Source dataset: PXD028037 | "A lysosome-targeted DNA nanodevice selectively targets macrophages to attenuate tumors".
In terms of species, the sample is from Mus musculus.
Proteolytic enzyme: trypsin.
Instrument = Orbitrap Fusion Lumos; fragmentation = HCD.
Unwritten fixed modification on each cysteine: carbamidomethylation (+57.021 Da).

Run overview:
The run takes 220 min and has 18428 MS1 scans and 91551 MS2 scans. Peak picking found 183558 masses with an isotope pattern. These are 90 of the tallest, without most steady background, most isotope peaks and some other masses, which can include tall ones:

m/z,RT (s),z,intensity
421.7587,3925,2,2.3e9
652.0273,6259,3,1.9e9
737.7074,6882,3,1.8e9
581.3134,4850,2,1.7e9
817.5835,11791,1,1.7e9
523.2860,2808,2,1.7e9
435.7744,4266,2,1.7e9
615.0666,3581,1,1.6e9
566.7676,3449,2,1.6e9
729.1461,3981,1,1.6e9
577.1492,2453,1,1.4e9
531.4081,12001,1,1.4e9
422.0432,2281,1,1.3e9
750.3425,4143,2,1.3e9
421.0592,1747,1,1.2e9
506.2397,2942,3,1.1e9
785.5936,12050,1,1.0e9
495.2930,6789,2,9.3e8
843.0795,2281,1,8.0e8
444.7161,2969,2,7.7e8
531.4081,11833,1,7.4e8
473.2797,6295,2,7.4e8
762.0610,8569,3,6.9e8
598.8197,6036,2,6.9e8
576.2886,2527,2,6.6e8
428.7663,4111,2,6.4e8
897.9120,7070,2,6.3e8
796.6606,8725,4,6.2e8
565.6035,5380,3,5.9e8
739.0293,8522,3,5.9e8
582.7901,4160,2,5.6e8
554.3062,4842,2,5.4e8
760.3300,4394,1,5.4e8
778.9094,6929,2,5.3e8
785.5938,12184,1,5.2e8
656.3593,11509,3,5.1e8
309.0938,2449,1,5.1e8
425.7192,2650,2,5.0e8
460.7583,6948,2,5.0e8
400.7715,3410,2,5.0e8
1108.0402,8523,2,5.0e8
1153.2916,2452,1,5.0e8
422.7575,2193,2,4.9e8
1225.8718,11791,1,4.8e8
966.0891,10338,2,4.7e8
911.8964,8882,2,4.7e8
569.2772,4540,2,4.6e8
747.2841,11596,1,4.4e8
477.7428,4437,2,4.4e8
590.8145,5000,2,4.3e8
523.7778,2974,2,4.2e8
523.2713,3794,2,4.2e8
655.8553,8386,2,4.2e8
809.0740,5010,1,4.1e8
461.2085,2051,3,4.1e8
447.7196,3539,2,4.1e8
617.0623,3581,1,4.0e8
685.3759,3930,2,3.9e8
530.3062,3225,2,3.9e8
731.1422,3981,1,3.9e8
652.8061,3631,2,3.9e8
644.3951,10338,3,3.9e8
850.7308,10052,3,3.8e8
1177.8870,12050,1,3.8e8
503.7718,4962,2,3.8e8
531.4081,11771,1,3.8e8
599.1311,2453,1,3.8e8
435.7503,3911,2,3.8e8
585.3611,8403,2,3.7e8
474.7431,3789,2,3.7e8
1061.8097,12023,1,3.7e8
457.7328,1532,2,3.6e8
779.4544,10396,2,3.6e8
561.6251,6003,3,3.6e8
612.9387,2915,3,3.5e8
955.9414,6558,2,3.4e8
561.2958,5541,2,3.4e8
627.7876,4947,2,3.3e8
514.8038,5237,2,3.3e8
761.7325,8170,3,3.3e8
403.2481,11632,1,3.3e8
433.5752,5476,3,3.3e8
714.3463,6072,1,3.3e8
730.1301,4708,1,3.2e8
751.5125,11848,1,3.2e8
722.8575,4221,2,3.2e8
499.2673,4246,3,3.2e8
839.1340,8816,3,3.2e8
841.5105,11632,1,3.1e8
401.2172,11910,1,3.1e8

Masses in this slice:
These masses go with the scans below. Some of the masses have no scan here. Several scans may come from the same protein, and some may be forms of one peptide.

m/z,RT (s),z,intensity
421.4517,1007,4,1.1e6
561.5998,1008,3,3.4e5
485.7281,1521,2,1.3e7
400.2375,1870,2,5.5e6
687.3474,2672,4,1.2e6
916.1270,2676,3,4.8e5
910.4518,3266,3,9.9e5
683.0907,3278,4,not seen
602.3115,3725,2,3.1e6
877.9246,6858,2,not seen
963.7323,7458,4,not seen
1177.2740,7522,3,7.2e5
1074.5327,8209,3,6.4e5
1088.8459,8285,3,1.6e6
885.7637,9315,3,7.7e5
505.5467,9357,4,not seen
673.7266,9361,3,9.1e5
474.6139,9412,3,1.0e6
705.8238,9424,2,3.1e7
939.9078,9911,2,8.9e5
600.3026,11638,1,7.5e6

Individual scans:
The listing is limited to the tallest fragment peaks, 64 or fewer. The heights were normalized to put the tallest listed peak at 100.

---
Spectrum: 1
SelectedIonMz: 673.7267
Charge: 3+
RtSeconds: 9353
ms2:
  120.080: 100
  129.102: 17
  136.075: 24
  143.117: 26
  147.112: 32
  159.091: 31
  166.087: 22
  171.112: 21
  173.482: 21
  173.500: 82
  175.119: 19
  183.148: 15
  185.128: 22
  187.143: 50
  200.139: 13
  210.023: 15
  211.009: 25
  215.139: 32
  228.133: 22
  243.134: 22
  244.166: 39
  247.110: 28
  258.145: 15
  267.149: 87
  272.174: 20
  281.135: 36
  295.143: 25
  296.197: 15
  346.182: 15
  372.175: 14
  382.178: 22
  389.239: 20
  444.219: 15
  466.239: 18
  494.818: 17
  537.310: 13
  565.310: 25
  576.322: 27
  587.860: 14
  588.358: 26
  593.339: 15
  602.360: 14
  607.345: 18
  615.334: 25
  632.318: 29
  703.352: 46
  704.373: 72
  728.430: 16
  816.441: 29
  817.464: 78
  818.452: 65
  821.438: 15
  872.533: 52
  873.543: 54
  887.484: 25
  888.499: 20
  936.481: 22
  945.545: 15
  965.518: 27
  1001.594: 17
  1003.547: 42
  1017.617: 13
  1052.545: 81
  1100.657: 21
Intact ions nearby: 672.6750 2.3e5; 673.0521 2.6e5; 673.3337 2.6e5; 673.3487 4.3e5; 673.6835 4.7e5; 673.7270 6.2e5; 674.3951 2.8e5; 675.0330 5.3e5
Suggested sequence: LNTHVKPLIWIESVIEK - 0.99
From: AP-1 complex subunit mu-1 (Ap1m1, P35585)
Fragment ions: y1 +K (147.11) | y3 +IE (389.24) | y6 +ESV (704.37) | y7 +I (817.46) | y8 +W (1003.55) | b2 +LN (228.13) | b4 +TH (466.24) | b5 +V (565.31) | y1-H2O (129.10) | y2-H2O (258.15) | b10-NH3 2+ (593.34) | a2 (200.14) | a5 (537.31) | Imm-W (159.09)

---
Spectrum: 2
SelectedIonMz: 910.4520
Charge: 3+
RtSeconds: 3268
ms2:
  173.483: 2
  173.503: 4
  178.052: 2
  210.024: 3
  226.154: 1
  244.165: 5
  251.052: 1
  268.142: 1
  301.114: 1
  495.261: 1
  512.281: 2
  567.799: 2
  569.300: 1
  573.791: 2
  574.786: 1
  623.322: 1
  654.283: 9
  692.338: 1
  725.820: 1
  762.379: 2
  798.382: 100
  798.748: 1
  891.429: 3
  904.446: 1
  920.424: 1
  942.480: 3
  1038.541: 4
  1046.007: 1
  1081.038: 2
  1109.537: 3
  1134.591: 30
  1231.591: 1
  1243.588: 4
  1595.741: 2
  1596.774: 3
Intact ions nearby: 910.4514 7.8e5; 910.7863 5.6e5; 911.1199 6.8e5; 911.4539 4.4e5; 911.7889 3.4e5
Suggested sequence: (-17.03)-QRQEEPPPGPQRPDPPASAAAGPGNPK - 0.90
From: Telomerase RNA component interacting RNase (Trir, Q9D735)
Fragment ions: y2 +PK (244.17) | y5 +PGN (512.28) | y6 +G (569.30) | y13 (1134.59) | y13 2+ (567.80) | y22 2+ (1038.54) | y25 2+ +QEE (1231.59) | b2 +(-17.03)-QR (268.14) | b5 +QEE (654.28) | b12 2+ (692.34) | b14 +PD (1595.74) | b14 2+ (798.38) | b21 2+ (1081.04) | b22 2+ +G (1109.54) | b25 2+ +PGN (1243.59) | y2-H2O (226.15) | y5-NH3 (495.26) | y7-NH3 (623.32) | prec-H2O 3+ (904.45)

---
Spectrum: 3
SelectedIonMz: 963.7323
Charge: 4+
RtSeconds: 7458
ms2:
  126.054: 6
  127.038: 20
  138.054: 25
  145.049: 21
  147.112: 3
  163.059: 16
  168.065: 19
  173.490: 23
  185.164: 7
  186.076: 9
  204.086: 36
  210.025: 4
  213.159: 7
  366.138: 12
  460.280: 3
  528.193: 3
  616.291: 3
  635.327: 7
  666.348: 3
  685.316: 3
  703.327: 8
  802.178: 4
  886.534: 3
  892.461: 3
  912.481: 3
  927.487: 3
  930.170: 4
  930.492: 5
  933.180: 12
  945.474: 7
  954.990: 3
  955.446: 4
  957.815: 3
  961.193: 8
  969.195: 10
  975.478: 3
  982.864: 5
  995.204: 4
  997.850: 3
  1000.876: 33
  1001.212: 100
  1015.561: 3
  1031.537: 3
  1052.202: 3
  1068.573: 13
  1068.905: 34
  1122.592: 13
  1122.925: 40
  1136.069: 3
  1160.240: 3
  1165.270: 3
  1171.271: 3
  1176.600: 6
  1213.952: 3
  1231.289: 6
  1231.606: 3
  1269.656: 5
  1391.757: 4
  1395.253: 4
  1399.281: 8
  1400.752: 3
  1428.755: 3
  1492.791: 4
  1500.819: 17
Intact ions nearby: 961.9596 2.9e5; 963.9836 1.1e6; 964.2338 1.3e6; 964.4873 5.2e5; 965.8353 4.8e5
Suggested sequence: LVLYLEHNLEKN(+1054.37)STKEEILAALEK - 0.90
From: Prosaposin (Psap, Q61207)
Fragment ions: y1 +K (147.11) | y4 +ALE (460.28) | y8 (886.53) | y9 +E (1015.56) | b2 +LV (213.16) | y13-NH3 (1428.76) | b18-H2O 2+ (1068.57) | a2 (185.16) | oxonium HexNAc fragment (138.05) | oxonium HexNAc-2H2O (168.07) | oxonium HexNAc-H2O (186.08) | oxonium HexNAc (204.09) | oxonium HexHexNAc (366.14) | oxonium Hex2HexNAc (528.19) | Y0 3+ (933.18) | Y1 3+ (1000.88) | Y3 3+ (1122.59) | Y4 3+ (1176.60) | Y0 2+ (1399.28) | Y1 2+ (1500.82) | Y1 3+ iso1 (1001.21) | Y3 3+ iso1 (1122.93)

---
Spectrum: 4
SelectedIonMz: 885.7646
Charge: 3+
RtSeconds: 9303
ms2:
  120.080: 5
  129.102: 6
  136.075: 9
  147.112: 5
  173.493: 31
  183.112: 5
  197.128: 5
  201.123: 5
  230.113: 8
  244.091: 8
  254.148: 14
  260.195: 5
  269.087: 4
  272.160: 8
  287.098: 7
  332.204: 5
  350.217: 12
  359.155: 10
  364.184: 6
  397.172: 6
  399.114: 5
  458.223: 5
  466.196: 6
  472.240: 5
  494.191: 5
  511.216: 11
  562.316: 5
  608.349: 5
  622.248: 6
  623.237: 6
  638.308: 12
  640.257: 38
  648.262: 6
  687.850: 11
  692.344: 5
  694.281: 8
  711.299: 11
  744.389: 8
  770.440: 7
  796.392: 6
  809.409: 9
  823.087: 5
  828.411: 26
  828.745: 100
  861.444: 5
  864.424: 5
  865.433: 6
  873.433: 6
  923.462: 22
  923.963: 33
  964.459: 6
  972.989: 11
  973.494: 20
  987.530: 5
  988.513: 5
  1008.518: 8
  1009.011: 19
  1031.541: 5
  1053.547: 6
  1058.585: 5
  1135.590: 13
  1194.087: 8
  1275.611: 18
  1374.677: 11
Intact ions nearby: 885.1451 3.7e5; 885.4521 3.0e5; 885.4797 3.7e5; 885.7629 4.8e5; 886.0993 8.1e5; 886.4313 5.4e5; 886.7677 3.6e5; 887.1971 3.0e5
Suggested sequence: (-17.03)-QLGDNEAVTQEIVGCAHLENYALK - 0.99
From: Vacuolar protein sorting-associated protein VTA1 homolog (Vta1, Q9CR26)
Fragment ions: y1 +K (147.11) | y2 +L (260.20) | y5 +NYA (608.35) | y8 +HLE (987.53) | y11 +GCA (1275.61) | y11 2+ (638.31) | y12 +V (1374.68) | y12 2+ (687.85) | y13 2+ +I (744.39) | y16 2+ +TQE (923.46) | y17 2+ +V (972.99) | y18 2+ +A (1008.52) | b4 (397.17) | b5 +N (511.22) | b6 +E (640.26) | b7 +A (711.30) | y1-H2O (129.10) | y15-NH3 2+ (864.42) | b5-NH3 (494.19) | b6-H2O (622.25) | b6-NH3 (623.24) | b7-NH3 (694.28) | a2 (197.13) | a3 (254.15) | int AVT (272.16) | int GDN (287.10) | int TQE (359.16) | int VTQE (458.22) | int TQEI (472.24) | Imm-Y (136.08) | y16 2+ iso1 (923.96) | y17 2+ iso1 (973.49) | y18 2+ iso1 (1009.01)

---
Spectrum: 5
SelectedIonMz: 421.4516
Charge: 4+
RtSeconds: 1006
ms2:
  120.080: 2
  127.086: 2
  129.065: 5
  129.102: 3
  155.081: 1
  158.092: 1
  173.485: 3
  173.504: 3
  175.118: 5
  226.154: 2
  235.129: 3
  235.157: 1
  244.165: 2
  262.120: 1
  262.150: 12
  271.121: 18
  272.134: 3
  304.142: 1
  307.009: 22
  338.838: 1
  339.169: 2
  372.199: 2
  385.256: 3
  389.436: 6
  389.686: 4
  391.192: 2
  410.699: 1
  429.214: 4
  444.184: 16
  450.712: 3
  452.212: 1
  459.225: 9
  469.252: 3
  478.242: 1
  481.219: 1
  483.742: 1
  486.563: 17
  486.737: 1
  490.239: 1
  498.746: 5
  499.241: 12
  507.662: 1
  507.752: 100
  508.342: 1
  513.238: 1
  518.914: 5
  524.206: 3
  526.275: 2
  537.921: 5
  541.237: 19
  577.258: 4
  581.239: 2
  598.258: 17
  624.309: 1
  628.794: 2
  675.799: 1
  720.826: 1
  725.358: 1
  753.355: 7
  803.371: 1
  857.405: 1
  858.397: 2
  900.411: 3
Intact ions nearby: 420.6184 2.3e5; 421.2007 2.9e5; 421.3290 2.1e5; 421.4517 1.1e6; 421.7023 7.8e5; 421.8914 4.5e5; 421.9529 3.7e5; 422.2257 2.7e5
Suggested sequence: AGPGDRDPPSRGEESR - 0.99
From: FMR1 autosomal homolog 2 (Fxr2, A0A991EKZ2)
Fragment ions: y1 +R (175.12) | y2 +S (262.15) | y3 +E (391.19) | y5 +GE (577.26) | y7 2+ +SR (410.70) | y8 2+ +P (459.23) | y9 2+ +P (507.75) | y9 3+ (338.84) | y11 3+ +RD (429.21) | y13 3+ +GD (486.56) | y14 3+ +P (518.91) | y14 4+ (389.44) | y15 3+ +G (537.92) | b2 +AG (129.07) | y1-NH3 (158.09) | y7-NH3 (803.37) | y8-NH3 (900.41) | y8-NH3 2+ (450.71) | y9-H2O 2+ (498.75) | y9-NH3 2+ (499.24) | y13-NH3 2+ (720.83) | int GP-CO (127.09) | int GP (155.08) | int DR (272.13) | int GDRD (444.18) | int PGDRD (541.24) | int PPSRGE (624.31) | y14 4+ iso1 (389.69)

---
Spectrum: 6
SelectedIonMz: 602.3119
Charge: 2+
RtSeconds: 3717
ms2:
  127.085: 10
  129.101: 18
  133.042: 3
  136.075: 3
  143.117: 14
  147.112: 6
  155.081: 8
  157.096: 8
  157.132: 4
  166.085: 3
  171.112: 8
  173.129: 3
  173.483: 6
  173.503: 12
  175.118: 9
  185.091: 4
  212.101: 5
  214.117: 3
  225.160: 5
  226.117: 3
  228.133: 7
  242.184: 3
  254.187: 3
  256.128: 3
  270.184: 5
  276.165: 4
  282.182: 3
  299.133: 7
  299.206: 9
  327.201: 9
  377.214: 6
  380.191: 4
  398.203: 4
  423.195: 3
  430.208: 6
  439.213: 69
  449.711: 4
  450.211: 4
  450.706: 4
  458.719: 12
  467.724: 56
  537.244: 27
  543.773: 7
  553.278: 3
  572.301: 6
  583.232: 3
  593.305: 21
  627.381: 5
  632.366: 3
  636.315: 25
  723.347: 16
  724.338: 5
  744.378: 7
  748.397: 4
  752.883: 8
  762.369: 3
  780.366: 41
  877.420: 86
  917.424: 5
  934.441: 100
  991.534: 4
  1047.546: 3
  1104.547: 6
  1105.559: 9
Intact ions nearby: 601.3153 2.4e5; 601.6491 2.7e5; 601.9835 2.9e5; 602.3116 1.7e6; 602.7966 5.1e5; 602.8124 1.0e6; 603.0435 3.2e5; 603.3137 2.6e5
Suggested sequence: VGIGPGSVCTTR - 0.99
From: GMP reductase 2 (Gmpr2, Q99L27)
Fragment ions: y1 +R (175.12) | y2 +T (276.17) | y3 +T (377.21) | y4 +C (537.24) | y5 +V (636.32) | y6 +S (723.35) | y7 +G (780.37) | y8 +P (877.42) | y8 2+ (439.21) | y9 +G (934.44) | y9 2+ (467.72) | y11 +GI (1104.55) | b2 +VG (157.10) | b3 +I (270.18) | b4 +G (327.20) | y8-H2O 2+ (430.21) | y9-NH3 (917.42) | y9-H2O 2+ (458.72) | y11-H2O 2+ (543.77) | a2 (129.10) | a3 (242.18) | a4 (299.21) | prec-H2O 2+ (593.31) | int GP-CO (127.09) | int GI-CO (143.12) | int GP (155.08) | int GI (171.11) | int GPG (212.10) | int GIG (228.13) | int GPGS (299.13) | Imm-C(cam) (133.04)

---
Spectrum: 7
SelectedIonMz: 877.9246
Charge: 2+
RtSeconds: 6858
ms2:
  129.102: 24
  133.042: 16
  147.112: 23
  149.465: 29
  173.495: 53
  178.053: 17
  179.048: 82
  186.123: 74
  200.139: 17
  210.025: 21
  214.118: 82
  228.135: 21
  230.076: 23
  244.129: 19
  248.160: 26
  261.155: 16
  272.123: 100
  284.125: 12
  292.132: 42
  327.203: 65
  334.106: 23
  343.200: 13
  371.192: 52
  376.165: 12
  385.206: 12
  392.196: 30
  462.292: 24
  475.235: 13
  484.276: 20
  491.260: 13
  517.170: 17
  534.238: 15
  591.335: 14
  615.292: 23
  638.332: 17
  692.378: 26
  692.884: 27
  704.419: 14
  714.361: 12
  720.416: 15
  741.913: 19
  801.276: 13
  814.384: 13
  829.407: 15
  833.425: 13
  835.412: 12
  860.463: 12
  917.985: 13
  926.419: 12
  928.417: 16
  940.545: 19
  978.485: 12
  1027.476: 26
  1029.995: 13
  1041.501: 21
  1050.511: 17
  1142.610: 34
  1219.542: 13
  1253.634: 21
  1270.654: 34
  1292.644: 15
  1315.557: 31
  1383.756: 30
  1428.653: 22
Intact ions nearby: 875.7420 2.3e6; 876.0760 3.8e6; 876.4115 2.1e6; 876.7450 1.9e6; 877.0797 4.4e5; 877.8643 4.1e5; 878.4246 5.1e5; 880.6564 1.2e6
Suggested sequence: NVILCQTCQFVMNK - 0.99
From: Prosaposin (Psap, Q61207)
Fragment ions: y1 +K (147.11) | y2 +N (261.16) | y3 +M (392.20) | y4 +V (491.26) | y5 +F (638.33) | y7 +CQ (926.42) | y8 +T (1027.48) | y10 +CQ (1315.56) | y11 +L (1428.65) | b2 +NV (214.12) | b3 +I (327.20) | y1-H2O (129.10) | y2-NH3 (244.13) | a2 (186.12) | Imm-C(cam) (133.04)

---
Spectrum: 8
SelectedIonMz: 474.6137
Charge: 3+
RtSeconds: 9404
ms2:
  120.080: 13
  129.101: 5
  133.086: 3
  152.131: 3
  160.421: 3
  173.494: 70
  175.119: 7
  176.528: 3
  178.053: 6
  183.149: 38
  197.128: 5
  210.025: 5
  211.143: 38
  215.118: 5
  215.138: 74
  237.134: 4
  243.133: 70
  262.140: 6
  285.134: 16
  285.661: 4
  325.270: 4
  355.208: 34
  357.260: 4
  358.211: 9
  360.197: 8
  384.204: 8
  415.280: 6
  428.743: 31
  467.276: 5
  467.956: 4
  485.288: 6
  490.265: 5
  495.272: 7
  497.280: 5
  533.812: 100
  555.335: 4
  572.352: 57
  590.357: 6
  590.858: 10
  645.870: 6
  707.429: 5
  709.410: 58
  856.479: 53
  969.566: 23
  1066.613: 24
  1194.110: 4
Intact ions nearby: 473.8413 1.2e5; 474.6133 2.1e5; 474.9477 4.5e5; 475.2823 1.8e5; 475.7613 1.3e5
Suggested sequence: IEIPLFHVLNAR - 0.99
From: Ankyrin repeat domain-containing protein 13A (Ankrd13a, Q80UP5) (or a close relative)
Fragment ions: y1 +R (175.12) | y3 +NA (360.20) | y5 +VL (572.35) | y6 +H (709.41) | y6 2+ (355.21) | y7 +F (856.48) | y7 2+ (428.74) | y8 +L (969.57) | y8 2+ (485.29) | y9 +P (1066.61) | y9 2+ (533.81) | y10 2+ +I (590.36) | b2 +IE (243.13) | y11-H2O 2+ (645.87) | a2 (215.14) | int IP-CO (183.15) | int IP (211.14) | int HV (237.13) | int FH (285.13) | int PLF (358.21) | int FHV (384.20) | int PLFH (495.27) | int PLFHVL (707.43) | Imm-F (120.08)

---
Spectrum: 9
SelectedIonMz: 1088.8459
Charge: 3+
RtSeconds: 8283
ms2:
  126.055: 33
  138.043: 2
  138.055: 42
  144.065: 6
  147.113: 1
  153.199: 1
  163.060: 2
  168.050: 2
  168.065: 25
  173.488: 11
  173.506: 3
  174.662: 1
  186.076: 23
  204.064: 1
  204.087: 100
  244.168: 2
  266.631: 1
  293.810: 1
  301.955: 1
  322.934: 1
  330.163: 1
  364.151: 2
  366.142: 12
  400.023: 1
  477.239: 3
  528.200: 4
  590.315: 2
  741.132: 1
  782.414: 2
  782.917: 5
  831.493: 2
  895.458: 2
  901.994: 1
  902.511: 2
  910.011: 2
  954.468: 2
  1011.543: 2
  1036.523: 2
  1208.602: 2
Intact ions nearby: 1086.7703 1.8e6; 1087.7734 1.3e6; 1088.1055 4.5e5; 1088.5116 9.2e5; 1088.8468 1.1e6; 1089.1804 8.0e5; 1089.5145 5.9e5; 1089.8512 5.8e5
Suggested sequence: FSELIVNNATEELLVK, glycosylated (about 1445 Da of glycan, composition uncertain), taking the precursor as the M+1 isotope peak - 0.90
From: Prosaposin (Psap, Q61207)
Fragment ions: y1 +K (147.11) | y7 (831.49) | y8 +A (902.51) | b3 +FSE (364.15) | b4 +L (477.24) | b5 +I (590.32) | oxonium HexNAc fragment (138.06) | oxonium HexNAc fragment (144.07) | oxonium HexNAc-2H2O (168.07) | oxonium HexNAc-H2O (186.08) | oxonium HexNAc (204.09) | oxonium HexHexNAc (366.14) | oxonium Hex2HexNAc (528.20) | Y0 2+ (910.01) | Y1 2+ (1011.54)

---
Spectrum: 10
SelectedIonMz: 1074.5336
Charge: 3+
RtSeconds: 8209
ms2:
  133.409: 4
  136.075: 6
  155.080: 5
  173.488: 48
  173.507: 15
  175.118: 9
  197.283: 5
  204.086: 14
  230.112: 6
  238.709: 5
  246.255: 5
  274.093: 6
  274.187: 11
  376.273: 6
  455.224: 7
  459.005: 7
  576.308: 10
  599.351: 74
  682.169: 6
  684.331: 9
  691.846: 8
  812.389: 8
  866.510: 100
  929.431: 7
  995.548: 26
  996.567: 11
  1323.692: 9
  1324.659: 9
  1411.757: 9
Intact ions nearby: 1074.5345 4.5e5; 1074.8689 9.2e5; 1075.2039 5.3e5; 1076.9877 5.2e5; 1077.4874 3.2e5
Suggested sequence: TQGSVSAAAGPVGGGGGAMGGLASGGDVEPGLPVEVR - 0.60; else anything else - 0.40
From: FMR1 autosomal homolog 2 (Fxr2, A0A991EKZ2), if the peptide is right
Fragment ions: y1 +R (175.12) | y2 +V (274.19) | y5 +PVE (599.35) | y8 +PGL (866.51) | y9 +E (995.55) | y13 (1323.69) | b2 +TQ (230.11) | b5-H2O (455.22) | b8-H2O (684.33) | b10-H2O (812.39) | int GP (155.08)

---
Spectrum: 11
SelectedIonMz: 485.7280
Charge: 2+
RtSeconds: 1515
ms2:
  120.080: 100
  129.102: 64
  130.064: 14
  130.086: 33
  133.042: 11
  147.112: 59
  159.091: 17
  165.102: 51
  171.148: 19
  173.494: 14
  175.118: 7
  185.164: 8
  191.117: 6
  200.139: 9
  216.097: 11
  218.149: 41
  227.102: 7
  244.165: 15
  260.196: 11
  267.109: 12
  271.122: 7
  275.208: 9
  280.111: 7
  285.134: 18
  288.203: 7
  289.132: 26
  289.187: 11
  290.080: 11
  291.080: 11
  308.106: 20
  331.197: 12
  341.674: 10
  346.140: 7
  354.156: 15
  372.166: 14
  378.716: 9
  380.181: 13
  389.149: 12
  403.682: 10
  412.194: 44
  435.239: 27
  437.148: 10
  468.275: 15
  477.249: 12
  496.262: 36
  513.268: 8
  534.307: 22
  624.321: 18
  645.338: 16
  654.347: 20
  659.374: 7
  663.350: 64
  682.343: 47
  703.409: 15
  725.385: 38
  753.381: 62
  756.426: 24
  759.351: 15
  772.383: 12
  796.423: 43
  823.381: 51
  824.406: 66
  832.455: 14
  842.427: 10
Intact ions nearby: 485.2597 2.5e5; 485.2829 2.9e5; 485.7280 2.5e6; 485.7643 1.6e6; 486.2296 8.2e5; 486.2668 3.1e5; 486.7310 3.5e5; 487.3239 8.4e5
Suggested sequence: FCEVCKK - 0.99
From: Prosaposin (Psap, Q61207)
Fragment ions: y1 +K (147.11) | y2 +K (275.21) | y3 +C (435.24) | y4 +V (534.31) | y5 +E (663.35) | y6 +C (823.38) | y6 2+ (412.19) | b2 +FC (308.11) | b3 +E (437.15) | y1-H2O (129.10) | y1-NH3 (130.09) | y5-H2O (645.34) | y6-NH3 2+ (403.68) | a2 (280.11) | int CEV (389.15) | Imm-F (120.08) | Imm-C(cam) (133.04)

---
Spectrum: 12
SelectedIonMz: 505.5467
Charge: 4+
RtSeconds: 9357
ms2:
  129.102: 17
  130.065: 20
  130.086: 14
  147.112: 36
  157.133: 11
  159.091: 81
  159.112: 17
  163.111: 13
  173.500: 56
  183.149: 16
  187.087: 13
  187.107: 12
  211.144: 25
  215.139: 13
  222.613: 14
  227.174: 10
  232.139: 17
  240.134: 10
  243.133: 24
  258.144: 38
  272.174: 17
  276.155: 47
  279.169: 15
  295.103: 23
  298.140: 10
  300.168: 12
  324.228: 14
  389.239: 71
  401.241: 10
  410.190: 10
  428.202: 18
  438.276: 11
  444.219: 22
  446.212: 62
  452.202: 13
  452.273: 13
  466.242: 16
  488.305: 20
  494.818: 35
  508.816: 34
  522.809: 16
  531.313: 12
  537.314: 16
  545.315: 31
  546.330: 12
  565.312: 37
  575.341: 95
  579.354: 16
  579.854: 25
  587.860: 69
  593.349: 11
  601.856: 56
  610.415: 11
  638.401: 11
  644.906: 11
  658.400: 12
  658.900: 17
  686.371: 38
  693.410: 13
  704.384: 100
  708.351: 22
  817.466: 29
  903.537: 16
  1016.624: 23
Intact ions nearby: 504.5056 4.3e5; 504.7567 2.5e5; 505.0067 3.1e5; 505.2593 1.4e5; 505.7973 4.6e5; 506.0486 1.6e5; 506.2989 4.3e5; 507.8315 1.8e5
The same neutral mass as scan 1, in a different charge state and at about the same time. The peaks in common include that scan's b4, b5, y1, y3, y6 and y7.
Suggested sequence: LNTHVKPLIWIESVIEK - 0.99
From: AP-1 complex subunit mu-1 (Ap1m1, P35585)
Fragment ions: y1 +K (147.11) | y2 +E (276.16) | y3 +I (389.24) | y4 +V (488.31) | y5 +S (575.34) | y6 +E (704.38) | y7 +I (817.47) | b4 (466.24) | b5 +V (565.31) | b6 +K (693.41) | b8 +PL (903.54) | b8 2+ (452.27) | b9 +I (1016.62) | b9 2+ (508.82) | b10 2+ +W (601.86) | b11 2+ +I (658.40) | y1-H2O (129.10) | y1-NH3 (130.09) | y2-H2O (258.14) | y5-H2O 2+ (279.17) | y6-H2O (686.37) | b10-NH3 2+ (593.35) | a5 (537.31) | int SV-CO (159.11) | int PL-CO (183.15) | int SV (187.11) | int PL (211.14) | int IE-CO (215.14) | int LI (227.17) | int IE (243.13) | int IW-CO (272.17) | int IW (300.17) | int PLI (324.23) | Imm-W (159.09) | b11 2+ iso1 (658.90)

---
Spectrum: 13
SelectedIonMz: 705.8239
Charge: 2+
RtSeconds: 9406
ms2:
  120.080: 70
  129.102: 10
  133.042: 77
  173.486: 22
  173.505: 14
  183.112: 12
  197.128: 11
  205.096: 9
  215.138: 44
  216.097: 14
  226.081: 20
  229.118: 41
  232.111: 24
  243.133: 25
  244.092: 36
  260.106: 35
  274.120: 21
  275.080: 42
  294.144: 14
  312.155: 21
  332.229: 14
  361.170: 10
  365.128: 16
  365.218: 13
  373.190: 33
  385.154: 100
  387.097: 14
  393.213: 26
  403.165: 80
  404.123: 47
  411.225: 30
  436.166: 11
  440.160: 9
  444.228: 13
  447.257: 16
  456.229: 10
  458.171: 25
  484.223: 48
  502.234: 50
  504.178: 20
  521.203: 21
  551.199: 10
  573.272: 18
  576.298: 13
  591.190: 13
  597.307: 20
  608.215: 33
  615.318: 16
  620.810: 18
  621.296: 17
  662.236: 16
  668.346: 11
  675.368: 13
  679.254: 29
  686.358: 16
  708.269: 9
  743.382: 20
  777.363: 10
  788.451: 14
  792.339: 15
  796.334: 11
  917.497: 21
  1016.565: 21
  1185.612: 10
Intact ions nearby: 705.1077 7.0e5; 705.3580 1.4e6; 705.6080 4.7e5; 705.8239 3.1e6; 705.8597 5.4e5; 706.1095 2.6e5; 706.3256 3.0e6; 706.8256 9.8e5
Suggested sequence: EICVLAGFCNEV - 0.99
From: Prosaposin (Psap, Q61207)
Fragment ions: y3 +NEV (361.17) | y4 +C (521.20) | y7 +AGF (796.33) | b2 +EI (243.13) | b3 +C (403.17) | b4 +V (502.23) | b5 +L (615.32) | b6 +A (686.36) | b7 +G (743.38) | y2-H2O (229.12) | y4-NH3 (504.18) | y6-NH3 (708.27) | b3-H2O (385.15) | b4-H2O (484.22) | b5-H2O (597.31) | b6-H2O (668.35) | a2 (215.14) | int GFC (365.13) | int ICV (373.19) | int CNE (404.12) | int AGFC (436.17) | int CVLA (444.23) | Imm-F (120.08) | Imm-C(cam) (133.04)

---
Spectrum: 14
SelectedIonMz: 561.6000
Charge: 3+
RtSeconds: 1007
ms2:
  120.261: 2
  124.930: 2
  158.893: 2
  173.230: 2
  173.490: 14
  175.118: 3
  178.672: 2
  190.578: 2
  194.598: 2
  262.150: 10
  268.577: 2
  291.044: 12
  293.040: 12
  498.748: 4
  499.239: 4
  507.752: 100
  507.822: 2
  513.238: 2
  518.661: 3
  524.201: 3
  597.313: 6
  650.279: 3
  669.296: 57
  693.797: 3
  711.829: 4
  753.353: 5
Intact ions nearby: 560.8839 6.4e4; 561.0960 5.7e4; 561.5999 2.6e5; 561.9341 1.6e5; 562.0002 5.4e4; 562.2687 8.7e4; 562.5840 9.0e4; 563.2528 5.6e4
The same neutral mass as scan 5, at another charge and at about the same time. Recurring here: scan 5's y1, y2 and y9 2+.
Suggested sequence: AGPGDRDPPSRGEESR - 0.60; else anything else - 0.40
From: FMR1 autosomal homolog 2 (Fxr2, A0A991EKZ2), if the peptide is right
Fragment ions: y1 +R (175.12) | y2 +S (262.15) | y9 2+ (507.75) | b7 (669.30) | y9-H2O 2+ (498.75) | y9-NH3 2+ (499.24)

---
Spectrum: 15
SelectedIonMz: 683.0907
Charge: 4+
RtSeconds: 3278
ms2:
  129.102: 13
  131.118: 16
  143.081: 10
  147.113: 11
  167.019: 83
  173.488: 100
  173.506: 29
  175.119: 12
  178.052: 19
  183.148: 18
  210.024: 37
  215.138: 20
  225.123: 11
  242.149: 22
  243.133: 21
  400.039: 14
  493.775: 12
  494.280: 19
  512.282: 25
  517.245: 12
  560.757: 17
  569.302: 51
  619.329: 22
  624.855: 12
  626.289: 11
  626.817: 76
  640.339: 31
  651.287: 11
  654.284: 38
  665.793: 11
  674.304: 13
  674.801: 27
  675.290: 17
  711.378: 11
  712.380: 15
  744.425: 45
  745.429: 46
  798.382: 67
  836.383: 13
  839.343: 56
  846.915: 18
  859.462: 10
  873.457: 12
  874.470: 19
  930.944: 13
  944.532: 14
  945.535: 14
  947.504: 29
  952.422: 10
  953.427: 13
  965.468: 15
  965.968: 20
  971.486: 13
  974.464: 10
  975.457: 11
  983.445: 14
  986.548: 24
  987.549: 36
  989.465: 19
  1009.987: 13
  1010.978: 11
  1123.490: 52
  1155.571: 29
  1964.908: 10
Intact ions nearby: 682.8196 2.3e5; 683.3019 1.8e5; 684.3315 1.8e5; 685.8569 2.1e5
Same neutral mass as scan 2, at another charge and at about the same time. The peaks in common include that scan's b5, b14 2+, y5 and y6.
Suggested sequence: (-17.03)-QRQEEPPPGPQRPDPPASAAAGPGNPK - 0.90
From: Telomerase RNA component interacting RNase (Trir, Q9D735)
Fragment ions: y1 +K (147.11) | y5 (512.28) | y6 +G (569.30) | y7 +A (640.34) | y8 +A (711.38) | b5 (654.28) | b14 2+ (798.38) | b15 2+ +P (846.92) | b17 2+ +PA (930.94) | b18 2+ +S (974.46) | b19 2+ +A (1009.99) | y1-H2O (129.10) | b18-H2O 2+ (965.47) | a5 (626.29) | b18-H2O 2+ iso1 (965.97)

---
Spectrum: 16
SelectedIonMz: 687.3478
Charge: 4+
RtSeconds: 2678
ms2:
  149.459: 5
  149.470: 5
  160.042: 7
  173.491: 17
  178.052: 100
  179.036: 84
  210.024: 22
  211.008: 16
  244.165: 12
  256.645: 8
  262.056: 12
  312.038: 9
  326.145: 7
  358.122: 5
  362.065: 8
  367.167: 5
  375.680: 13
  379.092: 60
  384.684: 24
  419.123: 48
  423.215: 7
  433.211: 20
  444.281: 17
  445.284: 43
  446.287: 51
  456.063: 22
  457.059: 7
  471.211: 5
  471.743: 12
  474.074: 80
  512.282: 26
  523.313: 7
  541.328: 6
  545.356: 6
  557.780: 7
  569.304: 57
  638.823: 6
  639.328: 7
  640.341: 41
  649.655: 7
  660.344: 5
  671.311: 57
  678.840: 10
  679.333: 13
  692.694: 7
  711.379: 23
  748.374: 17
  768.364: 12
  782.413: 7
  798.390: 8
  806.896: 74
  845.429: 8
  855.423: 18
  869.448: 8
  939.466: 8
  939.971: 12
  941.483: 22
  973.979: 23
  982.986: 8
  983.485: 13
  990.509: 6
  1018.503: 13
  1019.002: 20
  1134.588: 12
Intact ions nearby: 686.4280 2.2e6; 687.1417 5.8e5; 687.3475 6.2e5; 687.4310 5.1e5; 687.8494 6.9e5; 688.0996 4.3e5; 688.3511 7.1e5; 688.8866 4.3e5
Relative to scan 2, this peptide measures about 17.03 Da heavier. The peaks in common include scan 2's y2, y5, y6 and y13. Shifted by that mass, divided by the ion's charge: that scan's b5 to 671.31, b14 2+ to 806.90.
Suggested sequence: QRQEEPPPGPQRPDPPASAAAGPGNPK - 0.90
From: Telomerase RNA component interacting RNase (Trir, Q9D735)
Fragment ions: y2 +PK (244.17) | y5 +PGN (512.28) | y5 2+ (256.65) | y6 +G (569.30) | y7 +A (640.34) | y8 +A (711.38) | y9 +A (782.41) | y10 +S (869.45) | y13 +PPA (1134.59) | y20 2+ (941.48) | y21 3+ +P (660.34) | y22 3+ +P (692.69) | b5 (671.31) | b6 +P (768.36) | b6 2+ (384.68) | b7 2+ +P (433.21) | b14 2+ (806.90) | b15 2+ +P (855.42) | b17 2+ +PA (939.47) | b18 2+ +S (982.99) | b19 2+ +A (1018.50) | b19 3+ (679.33) | b6-H2O 2+ (375.68) | b14-NH3 2+ (798.39) | b18-H2O 2+ (973.98) | int GPGN (326.15) | b17 2+ iso1 (939.97) | b18 2+ iso1 (983.49) | b19 2+ iso1 (1019.00)

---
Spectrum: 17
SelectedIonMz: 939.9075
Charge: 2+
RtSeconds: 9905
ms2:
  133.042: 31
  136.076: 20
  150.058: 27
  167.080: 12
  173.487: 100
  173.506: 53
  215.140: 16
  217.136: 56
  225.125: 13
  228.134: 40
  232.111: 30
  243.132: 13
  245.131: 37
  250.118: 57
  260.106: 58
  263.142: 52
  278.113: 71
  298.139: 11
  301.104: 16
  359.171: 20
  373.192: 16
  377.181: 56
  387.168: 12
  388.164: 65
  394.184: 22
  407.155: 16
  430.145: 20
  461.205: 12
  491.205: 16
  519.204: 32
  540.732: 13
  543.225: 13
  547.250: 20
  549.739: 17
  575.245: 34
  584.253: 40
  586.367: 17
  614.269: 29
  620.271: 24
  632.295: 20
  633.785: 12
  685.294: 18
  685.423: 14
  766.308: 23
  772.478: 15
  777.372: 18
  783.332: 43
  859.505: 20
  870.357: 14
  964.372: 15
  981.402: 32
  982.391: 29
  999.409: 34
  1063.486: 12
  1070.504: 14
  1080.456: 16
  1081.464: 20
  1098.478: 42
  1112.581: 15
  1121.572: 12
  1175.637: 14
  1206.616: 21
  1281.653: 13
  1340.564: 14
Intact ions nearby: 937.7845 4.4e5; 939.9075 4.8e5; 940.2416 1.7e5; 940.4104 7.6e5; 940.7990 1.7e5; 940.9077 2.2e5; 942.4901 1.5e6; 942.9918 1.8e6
Suggested sequence: NYVDQYSEVCVQMLM - 0.99
From: Prosaposin (Psap, Q61207)
Fragment ions: y1 +M (150.06) | y2 +L (263.14) | y3 +M (394.18) | b2 +NY (278.11) | b3 +V (377.18) | b5 +DQ (620.27) | b6 +Y (783.33) | b7 +S (870.36) | b8 +E (999.41) | b9 +V (1098.48) | y2-H2O (245.13) | b2-H2O (260.11) | b3-H2O (359.17) | b6-NH3 (766.31) | b8-H2O (981.40) | b8-NH3 (982.39) | b9-H2O (1080.46) | b9-NH3 (1081.46) | b11-NH3 (1340.56) | a2 (250.12) | int QML (373.19) | int CVQ (388.16) | int DQY (407.16) | int CVQM (519.20) | Imm-C(cam) (133.04) | Imm-Y (136.08)

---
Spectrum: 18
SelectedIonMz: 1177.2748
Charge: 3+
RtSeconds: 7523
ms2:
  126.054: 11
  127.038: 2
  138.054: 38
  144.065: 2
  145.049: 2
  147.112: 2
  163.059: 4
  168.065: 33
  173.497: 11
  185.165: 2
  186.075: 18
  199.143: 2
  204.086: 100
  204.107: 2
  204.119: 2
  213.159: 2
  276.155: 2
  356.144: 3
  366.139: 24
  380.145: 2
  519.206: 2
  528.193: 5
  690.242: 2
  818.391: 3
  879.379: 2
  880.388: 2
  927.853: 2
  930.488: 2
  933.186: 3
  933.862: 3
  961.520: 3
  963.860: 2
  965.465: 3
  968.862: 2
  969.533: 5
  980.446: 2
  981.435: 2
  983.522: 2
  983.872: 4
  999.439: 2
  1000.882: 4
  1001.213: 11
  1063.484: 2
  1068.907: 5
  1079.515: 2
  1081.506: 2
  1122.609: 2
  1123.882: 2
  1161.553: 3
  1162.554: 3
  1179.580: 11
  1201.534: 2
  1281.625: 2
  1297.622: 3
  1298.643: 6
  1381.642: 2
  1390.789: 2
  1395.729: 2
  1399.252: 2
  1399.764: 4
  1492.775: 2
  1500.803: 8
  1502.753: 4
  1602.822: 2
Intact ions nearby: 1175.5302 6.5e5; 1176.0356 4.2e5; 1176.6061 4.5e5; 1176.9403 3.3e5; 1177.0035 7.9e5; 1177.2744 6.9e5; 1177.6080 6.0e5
Suggested sequence: unassigned

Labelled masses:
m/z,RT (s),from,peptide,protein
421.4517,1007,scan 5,AGPGDRDPPSRGEESR,Fxr2
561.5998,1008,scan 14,AGPGDRDPPSRGEESR (uncertain),"Fxr2, if the peptide is right"
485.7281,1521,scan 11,FCEVCKK,Psap
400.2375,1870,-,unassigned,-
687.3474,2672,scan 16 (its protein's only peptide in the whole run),QRQEEPPPGPQRPDPPASAAAGPGNPK,Trir (rests on one peptide)
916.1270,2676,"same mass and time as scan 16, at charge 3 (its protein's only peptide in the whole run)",QRQEEPPPGPQRPDPPASAAAGPGNPK,Trir (rests on one peptide)
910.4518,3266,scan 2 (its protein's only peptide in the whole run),(-17.03)-QRQEEPPPGPQRPDPPASAAAGPGNPK,Trir (rests on one peptide)
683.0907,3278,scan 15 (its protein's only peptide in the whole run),(-17.03)-QRQEEPPPGPQRPDPPASAAAGPGNPK,Trir (rests on one peptide)
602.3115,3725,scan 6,VGIGPGSVCTTR,Gmpr2
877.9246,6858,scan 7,NVILCQTCQFVMNK,Psap
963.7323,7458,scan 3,LVLYLEHNLEKN(+1054.37)STKEEILAALEK,Psap
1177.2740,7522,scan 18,unassigned,-
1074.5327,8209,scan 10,TQGSVSAAAGPVGGGGGAMGGLASGGDVEPGLPVEVR (uncertain),"Fxr2, if the peptide is right"
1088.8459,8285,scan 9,"FSELIVNNATEELLVK, glycosylated (about 1445 Da of glycan, composition uncertain), taking the precursor as the M+1 isotope peak",Psap
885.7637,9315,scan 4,(-17.03)-QLGDNEAVTQEIVGCAHLENYALK,Vta1
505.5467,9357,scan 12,LNTHVKPLIWIESVIEK,Ap1m1
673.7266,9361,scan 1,LNTHVKPLIWIESVIEK,Ap1m1
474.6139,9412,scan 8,IEIPLFHVLNAR,Ankrd13a (or a close relative)
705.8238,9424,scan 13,EICVLAGFCNEV,Psap
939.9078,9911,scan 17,NYVDQYSEVCVQMLM,Psap
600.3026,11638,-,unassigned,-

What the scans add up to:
- Scans 3, 7, 9, 11, 13 and 17: 6 peptides of Prosaposin (Psap, Q61207). These scans cover residues 242-256, 265-276, 313-342 and 441-471 of its 557 residues.